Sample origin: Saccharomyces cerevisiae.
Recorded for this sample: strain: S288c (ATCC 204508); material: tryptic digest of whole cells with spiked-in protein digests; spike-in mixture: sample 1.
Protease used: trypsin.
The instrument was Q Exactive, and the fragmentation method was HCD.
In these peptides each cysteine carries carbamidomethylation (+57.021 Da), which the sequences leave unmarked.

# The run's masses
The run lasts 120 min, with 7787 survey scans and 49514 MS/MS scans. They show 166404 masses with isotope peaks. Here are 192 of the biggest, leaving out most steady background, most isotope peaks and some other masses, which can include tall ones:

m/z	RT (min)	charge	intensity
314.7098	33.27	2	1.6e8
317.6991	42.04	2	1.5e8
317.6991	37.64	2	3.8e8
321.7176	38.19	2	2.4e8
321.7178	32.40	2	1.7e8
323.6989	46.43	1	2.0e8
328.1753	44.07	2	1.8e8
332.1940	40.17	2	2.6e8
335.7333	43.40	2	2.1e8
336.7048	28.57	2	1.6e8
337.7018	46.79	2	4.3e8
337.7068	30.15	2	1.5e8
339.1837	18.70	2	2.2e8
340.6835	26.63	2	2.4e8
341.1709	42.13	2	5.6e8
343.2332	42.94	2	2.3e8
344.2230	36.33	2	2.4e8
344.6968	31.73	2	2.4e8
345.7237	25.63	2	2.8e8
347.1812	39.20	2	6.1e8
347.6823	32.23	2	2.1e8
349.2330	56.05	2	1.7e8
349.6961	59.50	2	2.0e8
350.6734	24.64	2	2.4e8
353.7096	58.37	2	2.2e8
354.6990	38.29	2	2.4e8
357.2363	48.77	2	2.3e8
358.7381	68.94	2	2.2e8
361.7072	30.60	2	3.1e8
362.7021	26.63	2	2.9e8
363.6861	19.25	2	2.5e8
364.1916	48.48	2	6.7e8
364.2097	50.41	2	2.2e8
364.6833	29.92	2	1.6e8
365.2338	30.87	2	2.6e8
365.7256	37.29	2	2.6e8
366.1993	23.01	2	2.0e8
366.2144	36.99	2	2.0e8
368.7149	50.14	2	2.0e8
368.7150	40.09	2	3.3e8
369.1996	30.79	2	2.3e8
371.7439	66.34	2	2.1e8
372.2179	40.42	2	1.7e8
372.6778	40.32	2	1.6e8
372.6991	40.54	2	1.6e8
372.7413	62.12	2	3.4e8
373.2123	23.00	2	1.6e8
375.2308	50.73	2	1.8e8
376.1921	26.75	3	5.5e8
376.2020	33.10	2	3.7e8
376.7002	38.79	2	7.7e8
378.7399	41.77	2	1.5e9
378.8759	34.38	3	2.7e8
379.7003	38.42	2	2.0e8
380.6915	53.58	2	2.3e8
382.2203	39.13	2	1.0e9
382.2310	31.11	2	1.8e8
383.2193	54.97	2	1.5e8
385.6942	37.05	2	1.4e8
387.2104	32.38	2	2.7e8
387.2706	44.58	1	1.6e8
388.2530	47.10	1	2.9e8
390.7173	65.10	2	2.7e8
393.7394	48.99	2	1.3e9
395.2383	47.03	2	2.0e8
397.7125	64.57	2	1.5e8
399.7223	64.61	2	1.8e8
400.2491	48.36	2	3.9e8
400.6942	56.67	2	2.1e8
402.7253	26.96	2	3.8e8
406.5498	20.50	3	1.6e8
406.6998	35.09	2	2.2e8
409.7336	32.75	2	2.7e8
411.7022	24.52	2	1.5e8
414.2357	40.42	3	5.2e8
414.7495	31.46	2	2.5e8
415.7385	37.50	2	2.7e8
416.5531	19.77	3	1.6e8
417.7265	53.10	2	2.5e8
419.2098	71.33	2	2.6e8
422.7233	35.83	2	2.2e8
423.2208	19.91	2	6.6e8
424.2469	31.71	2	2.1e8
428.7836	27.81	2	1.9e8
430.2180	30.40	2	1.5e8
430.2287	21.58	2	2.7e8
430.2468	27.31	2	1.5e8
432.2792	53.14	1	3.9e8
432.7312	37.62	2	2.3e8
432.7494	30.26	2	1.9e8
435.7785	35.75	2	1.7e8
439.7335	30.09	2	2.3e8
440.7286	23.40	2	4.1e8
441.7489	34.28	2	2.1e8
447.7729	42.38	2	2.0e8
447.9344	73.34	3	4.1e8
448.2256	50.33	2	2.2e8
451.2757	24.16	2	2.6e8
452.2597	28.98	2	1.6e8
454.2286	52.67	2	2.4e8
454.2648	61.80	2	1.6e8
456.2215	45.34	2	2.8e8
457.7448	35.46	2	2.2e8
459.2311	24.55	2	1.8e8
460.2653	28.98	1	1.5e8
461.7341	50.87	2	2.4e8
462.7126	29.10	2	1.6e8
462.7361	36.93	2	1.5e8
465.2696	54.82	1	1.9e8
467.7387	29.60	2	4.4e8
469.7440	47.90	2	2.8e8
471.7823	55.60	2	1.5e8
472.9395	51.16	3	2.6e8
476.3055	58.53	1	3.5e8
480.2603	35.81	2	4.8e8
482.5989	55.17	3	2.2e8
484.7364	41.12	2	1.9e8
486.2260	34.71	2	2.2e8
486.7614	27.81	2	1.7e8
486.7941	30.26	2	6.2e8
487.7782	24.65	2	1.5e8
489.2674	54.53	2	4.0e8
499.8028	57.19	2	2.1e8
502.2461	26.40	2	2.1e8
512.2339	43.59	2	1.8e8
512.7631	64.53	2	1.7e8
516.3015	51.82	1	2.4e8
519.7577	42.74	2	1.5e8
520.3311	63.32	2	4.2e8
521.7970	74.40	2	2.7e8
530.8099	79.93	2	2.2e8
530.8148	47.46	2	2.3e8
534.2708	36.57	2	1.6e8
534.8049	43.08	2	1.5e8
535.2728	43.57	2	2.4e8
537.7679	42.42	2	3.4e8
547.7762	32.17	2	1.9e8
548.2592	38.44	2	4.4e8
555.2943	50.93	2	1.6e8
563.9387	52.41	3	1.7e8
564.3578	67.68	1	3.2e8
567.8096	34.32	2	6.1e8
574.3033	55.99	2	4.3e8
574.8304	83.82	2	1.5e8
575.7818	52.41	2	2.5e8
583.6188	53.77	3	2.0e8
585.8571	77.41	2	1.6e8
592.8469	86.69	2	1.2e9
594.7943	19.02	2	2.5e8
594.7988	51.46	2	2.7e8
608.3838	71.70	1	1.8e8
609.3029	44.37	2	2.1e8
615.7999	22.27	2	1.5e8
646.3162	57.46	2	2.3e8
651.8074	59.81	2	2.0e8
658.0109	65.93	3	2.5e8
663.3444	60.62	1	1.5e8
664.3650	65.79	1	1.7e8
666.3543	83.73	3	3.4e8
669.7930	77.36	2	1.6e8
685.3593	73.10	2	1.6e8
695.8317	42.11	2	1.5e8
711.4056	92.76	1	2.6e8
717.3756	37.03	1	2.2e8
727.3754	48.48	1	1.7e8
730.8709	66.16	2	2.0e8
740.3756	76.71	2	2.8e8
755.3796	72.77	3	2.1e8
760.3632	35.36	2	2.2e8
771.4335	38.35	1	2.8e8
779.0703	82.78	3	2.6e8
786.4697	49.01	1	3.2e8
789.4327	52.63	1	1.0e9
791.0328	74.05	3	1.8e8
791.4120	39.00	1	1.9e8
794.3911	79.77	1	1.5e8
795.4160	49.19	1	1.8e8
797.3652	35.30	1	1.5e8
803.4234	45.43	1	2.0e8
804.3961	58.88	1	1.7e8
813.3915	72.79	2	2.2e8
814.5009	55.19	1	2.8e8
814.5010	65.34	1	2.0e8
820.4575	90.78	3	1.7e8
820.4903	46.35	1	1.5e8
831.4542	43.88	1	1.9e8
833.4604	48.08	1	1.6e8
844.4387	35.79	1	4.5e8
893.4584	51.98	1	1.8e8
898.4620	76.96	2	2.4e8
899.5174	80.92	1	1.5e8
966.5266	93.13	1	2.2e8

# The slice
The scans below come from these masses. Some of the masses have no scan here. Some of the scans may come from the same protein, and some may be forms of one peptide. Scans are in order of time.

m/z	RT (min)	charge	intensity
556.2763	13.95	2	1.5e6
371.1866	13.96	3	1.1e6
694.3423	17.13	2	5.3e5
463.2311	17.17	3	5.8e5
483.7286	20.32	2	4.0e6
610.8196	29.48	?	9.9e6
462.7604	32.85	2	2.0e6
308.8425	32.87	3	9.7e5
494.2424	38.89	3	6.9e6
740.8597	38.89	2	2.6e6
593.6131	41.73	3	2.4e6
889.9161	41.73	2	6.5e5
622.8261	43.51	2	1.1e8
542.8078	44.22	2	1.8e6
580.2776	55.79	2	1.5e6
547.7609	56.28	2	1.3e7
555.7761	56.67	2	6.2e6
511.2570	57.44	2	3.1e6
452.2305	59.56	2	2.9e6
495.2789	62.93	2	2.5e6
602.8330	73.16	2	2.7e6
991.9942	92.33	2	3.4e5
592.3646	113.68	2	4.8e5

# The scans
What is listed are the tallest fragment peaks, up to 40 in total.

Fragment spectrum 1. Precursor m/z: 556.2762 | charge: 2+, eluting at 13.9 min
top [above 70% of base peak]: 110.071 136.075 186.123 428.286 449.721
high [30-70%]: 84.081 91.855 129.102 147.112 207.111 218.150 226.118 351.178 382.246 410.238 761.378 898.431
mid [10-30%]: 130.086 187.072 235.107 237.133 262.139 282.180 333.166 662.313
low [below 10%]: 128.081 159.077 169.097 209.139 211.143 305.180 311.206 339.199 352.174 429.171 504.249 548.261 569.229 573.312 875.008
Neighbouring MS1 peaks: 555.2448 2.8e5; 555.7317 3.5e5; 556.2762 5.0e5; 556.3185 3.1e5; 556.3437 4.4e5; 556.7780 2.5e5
Suggested sequence: NVHVNENASK
Conf.: 98%
Other candidates: -
Ion assignments: 84.081 = immonium K-NH3 | 110.071 = immonium H | 129.102 = y1-H2O | 130.086 = y1-NH3 | 147.112 = y1 | 186.123 = a2 | 305.180 = y3 | 333.166 = b3-H2O | 351.178 = b3 | 429.171 = internal NENA | 449.721 = y8++ | 548.261 = y5 | 662.313 = y6 | 761.378 = y7 | 898.431 = y8

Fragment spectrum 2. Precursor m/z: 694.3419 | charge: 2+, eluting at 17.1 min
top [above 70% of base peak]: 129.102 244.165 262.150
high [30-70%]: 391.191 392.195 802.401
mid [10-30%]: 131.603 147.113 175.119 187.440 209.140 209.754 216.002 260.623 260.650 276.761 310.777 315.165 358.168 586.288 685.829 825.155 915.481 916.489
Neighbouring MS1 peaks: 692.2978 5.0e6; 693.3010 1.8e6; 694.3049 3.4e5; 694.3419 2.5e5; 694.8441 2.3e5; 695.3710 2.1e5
Suggested sequence: KNDDITTNNQPK
Conf.: 90%
Other candidates: -
Ion assignments: 129.102 = y1-H2O | 147.113 = y1 | 244.165 = y2 | 358.168 = b3 | 586.288 = b5 | 685.829 = parent-NH3++ | 802.401 = y7 | 915.481 = y8 | 916.489 = y8 isotope

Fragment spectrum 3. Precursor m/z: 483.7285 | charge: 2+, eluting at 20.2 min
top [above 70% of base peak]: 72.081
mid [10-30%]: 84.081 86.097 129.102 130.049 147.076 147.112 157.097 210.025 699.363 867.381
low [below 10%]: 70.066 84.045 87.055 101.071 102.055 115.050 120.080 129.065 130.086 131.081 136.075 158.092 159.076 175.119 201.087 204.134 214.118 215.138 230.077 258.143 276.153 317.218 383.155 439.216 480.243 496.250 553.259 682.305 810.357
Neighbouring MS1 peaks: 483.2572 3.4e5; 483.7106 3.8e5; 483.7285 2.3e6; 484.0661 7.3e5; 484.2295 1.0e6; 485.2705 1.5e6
Suggested sequence: VGGAENYEK
Conf.: 99%
Other candidates: -
Ion assignments: 72.081 = immonium V | 84.045 = immonium E-H2O | 84.081 = immonium K-NH3 | 87.055 = immonium N | 101.071 = internal GA-CO | 102.055 = immonium E | 115.050 = internal GG | 129.065 = internal GA | 129.102 = a2 | 130.086 = y1-NH3 | 136.075 = immonium Y | 147.112 = y1 | 157.097 = b2 | 201.087 = internal AE | 214.118 = b3 | 258.143 = y2-H2O | 276.153 = y2 | 439.216 = y3 | 553.259 = y4 | 682.305 = y5 | 810.357 = y7 | 867.381 = y8

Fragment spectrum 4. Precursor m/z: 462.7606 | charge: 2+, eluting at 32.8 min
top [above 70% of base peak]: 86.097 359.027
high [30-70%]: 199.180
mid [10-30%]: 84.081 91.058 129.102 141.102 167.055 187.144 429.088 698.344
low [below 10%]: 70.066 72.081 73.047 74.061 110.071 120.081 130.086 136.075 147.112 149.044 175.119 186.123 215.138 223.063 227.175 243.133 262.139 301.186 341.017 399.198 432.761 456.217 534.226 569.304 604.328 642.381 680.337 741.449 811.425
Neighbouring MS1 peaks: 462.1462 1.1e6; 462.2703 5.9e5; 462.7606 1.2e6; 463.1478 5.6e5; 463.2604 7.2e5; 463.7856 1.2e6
Suggested sequence: IIELGHDK
Conf.: 99%
Other candidates: -
Ion assignments: 84.081 = immonium K-NH3 | 86.097 = immonium L/I | 110.071 = immonium H | 129.102 = y1-H2O | 130.086 = y1-NH3 | 147.112 = y1 | 199.180 = a2 | 215.138 = internal IE-CO | 227.175 = b2 | 243.133 = internal IE | 262.139 = y2 | 399.198 = y3 | 456.217 = y4 | 569.304 = y5 | 680.337 = y6-H2O | 698.344 = y6 | 811.425 = y7

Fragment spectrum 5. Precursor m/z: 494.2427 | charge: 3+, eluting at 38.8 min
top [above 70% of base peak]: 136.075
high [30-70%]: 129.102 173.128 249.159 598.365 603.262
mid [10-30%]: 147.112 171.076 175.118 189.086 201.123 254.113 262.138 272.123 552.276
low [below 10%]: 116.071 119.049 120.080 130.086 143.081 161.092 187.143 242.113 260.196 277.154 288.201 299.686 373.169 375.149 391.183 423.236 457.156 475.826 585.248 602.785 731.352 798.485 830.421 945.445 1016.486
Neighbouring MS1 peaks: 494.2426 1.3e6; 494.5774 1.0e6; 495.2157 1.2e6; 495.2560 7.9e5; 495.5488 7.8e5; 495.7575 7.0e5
Suggested sequence: YLSTADVKPDEDK
Conf.: 99%
Other candidates: -
Ion assignments: 129.102 = y1-H2O | 130.086 = y1-NH3 | 136.075 = immonium Y | 147.112 = y1 | 161.092 = internal ST-CO | 171.076 = internal ST-H2O | 173.128 = internal LS-CO | 189.086 = internal ST | 201.123 = internal LS | 249.159 = a2 | 262.138 = y2 | 277.154 = b2 | 373.169 = y3-H2O | 375.149 = internal STAD | 391.183 = y3 | 457.156 = internal PDED | 585.248 = y5-H2O | 602.785 = y11++ | 603.262 = y5 | 731.352 = y6 | 830.421 = y7 | 945.445 = y8 | 1016.486 = y9

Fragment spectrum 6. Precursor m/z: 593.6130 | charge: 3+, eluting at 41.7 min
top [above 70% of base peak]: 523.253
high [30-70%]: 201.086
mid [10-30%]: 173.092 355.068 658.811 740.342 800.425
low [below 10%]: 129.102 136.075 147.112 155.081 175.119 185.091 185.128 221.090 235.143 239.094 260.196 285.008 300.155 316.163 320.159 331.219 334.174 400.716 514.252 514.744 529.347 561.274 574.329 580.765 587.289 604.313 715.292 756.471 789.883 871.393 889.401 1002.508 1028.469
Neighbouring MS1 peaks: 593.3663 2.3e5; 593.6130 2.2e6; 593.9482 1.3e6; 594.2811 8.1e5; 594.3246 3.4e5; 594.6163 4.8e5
Suggested sequence: AEVYGVDPTNESGERR
Conf.: 99%
Other candidates: -
Ion assignments: 136.075 = immonium Y | 173.092 = a2 | 175.119 = y1 | 201.086 = b2 | 221.090 = internal YG | 300.155 = b3 | 320.159 = internal VYG | 331.219 = y2 | 514.252 = y9-H2O++ | 514.744 = y9-NH3++ | 523.253 = y9++ | 580.765 = y10++ | 587.289 = y5-NH3 | 604.313 = y5 | 658.811 = y12++ | 740.342 = y13++ | 789.883 = y14++ | 1028.469 = b10-H2O

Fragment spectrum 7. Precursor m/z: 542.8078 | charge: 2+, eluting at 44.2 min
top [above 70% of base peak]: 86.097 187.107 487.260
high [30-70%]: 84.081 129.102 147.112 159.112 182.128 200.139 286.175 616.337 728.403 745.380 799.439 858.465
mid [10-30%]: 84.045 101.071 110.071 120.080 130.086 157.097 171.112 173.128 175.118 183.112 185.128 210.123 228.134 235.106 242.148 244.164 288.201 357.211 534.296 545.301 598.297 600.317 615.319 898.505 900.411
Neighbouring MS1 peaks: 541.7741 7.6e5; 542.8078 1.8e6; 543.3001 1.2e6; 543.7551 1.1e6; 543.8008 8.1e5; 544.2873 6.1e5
Suggested sequence: SVVALQPGSAR
Conf.: 99%
Other candidates: -
Ion assignments: 84.045 = immonium Q-NH3 | 86.097 = immonium L/I | 101.071 = immonium Q | 159.112 = a2 | 171.112 = internal VA | 175.118 = y1 | 185.128 = internal AL | 187.107 = b2 | 242.148 = internal LQ | 286.175 = b3 | 357.211 = b4 | 487.260 = y5 | 534.296 = parent-NH3++ | 598.297 = y6-NH3 | 615.319 = y6 | 728.403 = y7 | 799.439 = y8 | 898.505 = y9

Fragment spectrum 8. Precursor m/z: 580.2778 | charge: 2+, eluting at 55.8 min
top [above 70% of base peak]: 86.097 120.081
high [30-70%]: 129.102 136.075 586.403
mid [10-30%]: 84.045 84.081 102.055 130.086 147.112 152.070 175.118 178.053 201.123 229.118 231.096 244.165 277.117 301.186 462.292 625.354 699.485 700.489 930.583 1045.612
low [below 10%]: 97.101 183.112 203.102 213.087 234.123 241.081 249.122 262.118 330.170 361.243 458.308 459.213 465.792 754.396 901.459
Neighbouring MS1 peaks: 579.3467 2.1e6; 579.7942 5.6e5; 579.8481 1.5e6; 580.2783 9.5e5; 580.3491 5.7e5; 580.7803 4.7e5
Suggested sequence: EEFEYTTIK
Conf.: 99%
Other candidates: -
Ion assignments: 84.045 = immonium E-H2O | 84.081 = immonium K-NH3 | 86.097 = immonium L/I | 102.055 = a1 | 120.081 = immonium F | 129.102 = y1-H2O | 130.086 = y1-NH3 | 136.075 = immonium Y | 147.112 = y1 | 203.102 = internal TT | 231.096 = a2 | 241.081 = b2-H2O | 249.122 = internal EF-CO | 277.117 = internal EF | 361.243 = y3 | 462.292 = y4 | 625.354 = y5 | 754.396 = y6 | 901.459 = y7

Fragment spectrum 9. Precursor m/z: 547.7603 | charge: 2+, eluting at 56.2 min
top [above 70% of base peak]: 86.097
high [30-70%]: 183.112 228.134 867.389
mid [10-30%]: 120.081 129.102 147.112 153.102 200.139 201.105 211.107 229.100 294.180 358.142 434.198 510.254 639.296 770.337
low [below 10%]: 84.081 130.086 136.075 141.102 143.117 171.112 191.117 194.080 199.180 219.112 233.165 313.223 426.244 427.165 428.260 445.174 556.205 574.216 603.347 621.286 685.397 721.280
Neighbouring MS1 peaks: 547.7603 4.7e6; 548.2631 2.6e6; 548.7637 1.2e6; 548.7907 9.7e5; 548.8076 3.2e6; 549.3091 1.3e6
Suggested sequence: LNPMESEFK
Conf.: 99%
Other candidates: -
Ion assignments: 84.081 = immonium K-NH3 | 86.097 = immonium L/I | 120.081 = immonium F | 129.102 = y1-H2O | 130.086 = y1-NH3 | 147.112 = y1 | 200.139 = a2 | 201.105 = internal PM-CO | 211.107 = b2-NH3 | 228.134 = b2 | 229.100 = internal PM | 294.180 = y2 | 358.142 = internal PME | 434.198 = y7++ | 445.174 = internal PMES | 510.254 = y4 | 574.216 = internal PMESE | 621.286 = y5-H2O | 639.296 = y5 | 721.280 = internal PMESEF | 770.337 = y6 | 867.389 = y7

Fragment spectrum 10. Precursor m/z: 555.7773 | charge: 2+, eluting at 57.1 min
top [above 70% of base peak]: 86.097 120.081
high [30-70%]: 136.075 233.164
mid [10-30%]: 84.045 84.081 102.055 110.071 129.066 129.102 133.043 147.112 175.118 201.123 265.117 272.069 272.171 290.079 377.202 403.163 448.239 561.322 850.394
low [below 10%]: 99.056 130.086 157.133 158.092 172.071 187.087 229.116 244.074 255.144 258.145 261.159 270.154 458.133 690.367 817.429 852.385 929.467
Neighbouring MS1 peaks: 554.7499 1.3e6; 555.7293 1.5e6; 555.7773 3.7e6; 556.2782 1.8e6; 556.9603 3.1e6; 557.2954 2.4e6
Suggested sequence: FLCELATEK
Conf.: 99%
Other candidates: -
Ion assignments: 84.045 = immonium E-H2O | 84.081 = immonium K-NH3 | 86.097 = immonium L/I | 102.055 = immonium E | 120.081 = immonium F | 129.102 = y1-H2O | 130.086 = y1-NH3 | 133.043 = immonium C(cam) | 147.112 = y1 | 233.164 = a2 | 258.145 = y2-H2O | 261.159 = b2 | 272.069 = internal CE-H2O | 290.079 = internal CE | 377.202 = y3 | 403.163 = internal LCE | 448.239 = y4 | 561.322 = y5 | 690.367 = y6 | 850.394 = y7

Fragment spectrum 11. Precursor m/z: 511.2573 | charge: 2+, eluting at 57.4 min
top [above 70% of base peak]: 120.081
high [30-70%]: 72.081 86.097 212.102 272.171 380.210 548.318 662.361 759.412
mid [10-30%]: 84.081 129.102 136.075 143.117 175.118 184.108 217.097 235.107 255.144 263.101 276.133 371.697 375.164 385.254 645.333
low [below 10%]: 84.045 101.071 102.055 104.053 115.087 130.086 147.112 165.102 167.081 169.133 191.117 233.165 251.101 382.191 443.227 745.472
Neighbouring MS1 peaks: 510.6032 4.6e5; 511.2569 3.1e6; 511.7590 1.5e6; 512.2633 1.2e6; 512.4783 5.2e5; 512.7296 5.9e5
Suggested sequence: FDPNYIPR
Conf.: 99%
Other candidates: -
Ion assignments: 86.097 = immonium L/I | 120.081 = immonium F | 136.075 = immonium Y | 175.118 = y1 | 184.108 = internal PN-CO | 212.102 = internal PN | 235.107 = a2 | 255.144 = y2-NH3 | 263.101 = b2 | 272.171 = y2 | 371.697 = y6-NH3++ | 375.164 = internal PNY | 380.210 = y6++ | 385.254 = y3 | 548.318 = y4 | 645.333 = y5-NH3 | 662.361 = y5 | 759.412 = y6

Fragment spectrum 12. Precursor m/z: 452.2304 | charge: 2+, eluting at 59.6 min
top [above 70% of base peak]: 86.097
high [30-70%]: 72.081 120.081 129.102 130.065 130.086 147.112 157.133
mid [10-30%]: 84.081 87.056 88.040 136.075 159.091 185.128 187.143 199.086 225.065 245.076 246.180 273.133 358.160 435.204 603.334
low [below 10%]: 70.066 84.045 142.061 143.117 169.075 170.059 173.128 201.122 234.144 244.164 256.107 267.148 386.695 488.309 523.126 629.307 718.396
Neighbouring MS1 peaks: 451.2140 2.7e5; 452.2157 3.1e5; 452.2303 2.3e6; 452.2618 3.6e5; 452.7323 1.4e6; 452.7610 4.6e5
Suggested sequence: NWDELVK
Conf.: 99%
Other candidates: -
Ion assignments: 72.081 = immonium V | 84.045 = immonium E-H2O | 84.081 = immonium K-NH3 | 86.097 = immonium L/I | 87.056 = a1 | 88.040 = immonium D | 129.102 = y1-H2O | 130.086 = y1-NH3 | 147.112 = y1 | 159.091 = immonium W | 245.076 = internal DE | 246.180 = y2 | 273.133 = a2 | 358.160 = internal DEL | 386.695 = y6-NH3++ | 488.309 = y4 | 603.334 = y5

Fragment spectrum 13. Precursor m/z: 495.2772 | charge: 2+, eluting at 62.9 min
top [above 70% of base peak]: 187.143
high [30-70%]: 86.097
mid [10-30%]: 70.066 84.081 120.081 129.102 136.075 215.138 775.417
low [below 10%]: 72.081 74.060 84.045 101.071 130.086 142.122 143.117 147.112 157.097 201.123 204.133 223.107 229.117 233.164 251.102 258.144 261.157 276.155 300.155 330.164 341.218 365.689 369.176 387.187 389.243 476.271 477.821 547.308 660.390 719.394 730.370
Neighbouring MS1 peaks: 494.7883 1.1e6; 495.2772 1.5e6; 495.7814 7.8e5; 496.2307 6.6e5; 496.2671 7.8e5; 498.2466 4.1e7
Suggested sequence: TIDLASIEK
Conf.: 99%
Other candidates: -
Ion assignments: 74.060 = a1 | 84.045 = immonium E-H2O | 84.081 = immonium K-NH3 | 86.097 = immonium L/I | 129.102 = y1-H2O | 130.086 = y1-NH3 | 147.112 = y1 | 187.143 = a2 | 201.123 = internal SI | 215.138 = b2 | 229.117 = internal ID | 258.144 = y2-H2O | 276.155 = y2 | 300.155 = internal DLA | 330.164 = b3 | 387.187 = internal DLAS | 389.243 = y3 | 476.271 = y4 | 547.308 = y5 | 660.390 = y6 | 775.417 = y7

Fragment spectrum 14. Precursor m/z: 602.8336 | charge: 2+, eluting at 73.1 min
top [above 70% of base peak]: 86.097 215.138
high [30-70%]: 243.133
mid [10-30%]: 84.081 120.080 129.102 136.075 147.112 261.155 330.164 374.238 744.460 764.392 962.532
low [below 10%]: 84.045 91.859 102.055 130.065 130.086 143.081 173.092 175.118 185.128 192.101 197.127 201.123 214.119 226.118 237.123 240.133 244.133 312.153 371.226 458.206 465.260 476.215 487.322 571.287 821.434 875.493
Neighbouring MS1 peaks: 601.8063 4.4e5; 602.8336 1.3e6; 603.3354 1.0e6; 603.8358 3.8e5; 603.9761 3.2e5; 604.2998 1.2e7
Suggested sequence: LESMGSLILNK
Conf.: 99%
Other candidates: -
Ion assignments: 84.045 = immonium E-H2O | 84.081 = immonium K-NH3 | 86.097 = immonium L/I | 102.055 = immonium E | 129.102 = y1-H2O | 130.086 = y1-NH3 | 147.112 = y1 | 201.123 = internal SL | 215.138 = a2 | 243.133 = b2 | 261.155 = y2 | 312.153 = b3-H2O | 330.164 = b3 | 371.226 = internal GSLI | 374.238 = y3 | 487.322 = y4 | 744.460 = y7 | 875.493 = y8 | 962.532 = y9

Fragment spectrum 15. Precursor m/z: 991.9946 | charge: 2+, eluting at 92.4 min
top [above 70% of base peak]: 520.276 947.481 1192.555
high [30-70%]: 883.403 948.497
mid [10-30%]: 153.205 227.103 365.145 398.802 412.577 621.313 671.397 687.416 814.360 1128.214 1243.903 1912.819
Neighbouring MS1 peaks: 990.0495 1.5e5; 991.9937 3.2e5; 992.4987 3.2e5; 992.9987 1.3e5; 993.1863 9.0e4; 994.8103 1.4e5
Suggested sequence: SIYNSLLMNPAASTPEFK
Conf.: 90%
Other candidates: -
Ion assignments: 227.103 = internal PE | 365.145 = internal YNS | 520.276 = y4 | 621.313 = y5 | 947.481 = y9 | 948.497 = y17++ | 1192.555 = y11

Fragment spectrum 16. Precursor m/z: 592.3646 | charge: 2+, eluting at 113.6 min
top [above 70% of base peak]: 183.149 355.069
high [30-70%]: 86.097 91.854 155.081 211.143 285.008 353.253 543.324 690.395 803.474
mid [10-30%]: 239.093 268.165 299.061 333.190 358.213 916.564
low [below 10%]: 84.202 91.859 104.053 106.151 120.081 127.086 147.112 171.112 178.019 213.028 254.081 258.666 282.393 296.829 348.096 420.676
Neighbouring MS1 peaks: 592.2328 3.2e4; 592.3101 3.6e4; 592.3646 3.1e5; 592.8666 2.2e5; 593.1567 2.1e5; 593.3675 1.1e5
Suggested sequence: LGPLIFPLWK
Conf.: 99%
Other candidates: -
Ion assignments: 86.097 = immonium L/I | 120.081 = immonium F | 147.112 = y1 | 171.112 = b2 | 268.165 = b3 | 333.190 = y2 | 358.213 = internal IFP | 543.324 = y4 | 690.395 = y5 | 803.474 = y6 | 916.564 = y7

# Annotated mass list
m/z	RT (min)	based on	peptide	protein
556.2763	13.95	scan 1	NVHVNENASK	YBL036C
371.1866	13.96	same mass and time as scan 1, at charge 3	NVHVNENASK	YBL036C
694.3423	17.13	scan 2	KNDDITTNNQPK	SVP26
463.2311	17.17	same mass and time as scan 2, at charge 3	KNDDITTNNQPK	SVP26
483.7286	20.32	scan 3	VGGAENYEK	APE2
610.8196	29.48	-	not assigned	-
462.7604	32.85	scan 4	IIELGHDK	GIM4
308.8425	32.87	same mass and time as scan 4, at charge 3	IIELGHDK	GIM4
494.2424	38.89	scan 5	YLSTADVKPDEDK	APE2
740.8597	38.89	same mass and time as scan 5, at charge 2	YLSTADVKPDEDK	APE2
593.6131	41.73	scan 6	AEVYGVDPTNESGERR	ARO7
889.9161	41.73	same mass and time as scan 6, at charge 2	AEVYGVDPTNESGERR	ARO7
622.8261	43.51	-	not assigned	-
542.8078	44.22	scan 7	SVVALQPGSAR	INM1
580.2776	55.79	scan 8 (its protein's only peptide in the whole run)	EEFEYTTIK	BET4 (rests on one peptide)
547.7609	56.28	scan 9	LNPMESEFK	ADE4
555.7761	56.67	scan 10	FLCELATEK	INM1
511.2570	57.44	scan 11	FDPNYIPR	SVP26
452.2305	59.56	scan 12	NWDELVK	APE2
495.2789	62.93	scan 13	TIDLASIEK	INM1
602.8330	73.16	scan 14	LESMGSLILNK	INM1
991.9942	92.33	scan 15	SIYNSLLMNPAASTPEFK	YBP2
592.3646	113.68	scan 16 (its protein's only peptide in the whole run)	LGPLIFPLWK	ANR2 (rests on one peptide)

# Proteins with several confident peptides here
- Scans 2 and 11: 2 peptides of Protein SVP26 (SVP26, P38869). These scans cover residues 125-132 and 177-188 of its 228 residues.
- Scans 3, 5 and 12: 3 peptides of Aminopeptidase 2, mitochondrial (APE2, P32454). These scans cover residues 567-579, 791-799 and 870-876 of its 952 residues.
- Scans 7, 10, 13 and 14: 4 peptides of Inositol monophosphatase 1 (INM1, P38710). These scans cover residues 2-19 and 154-175 of its 295 residues.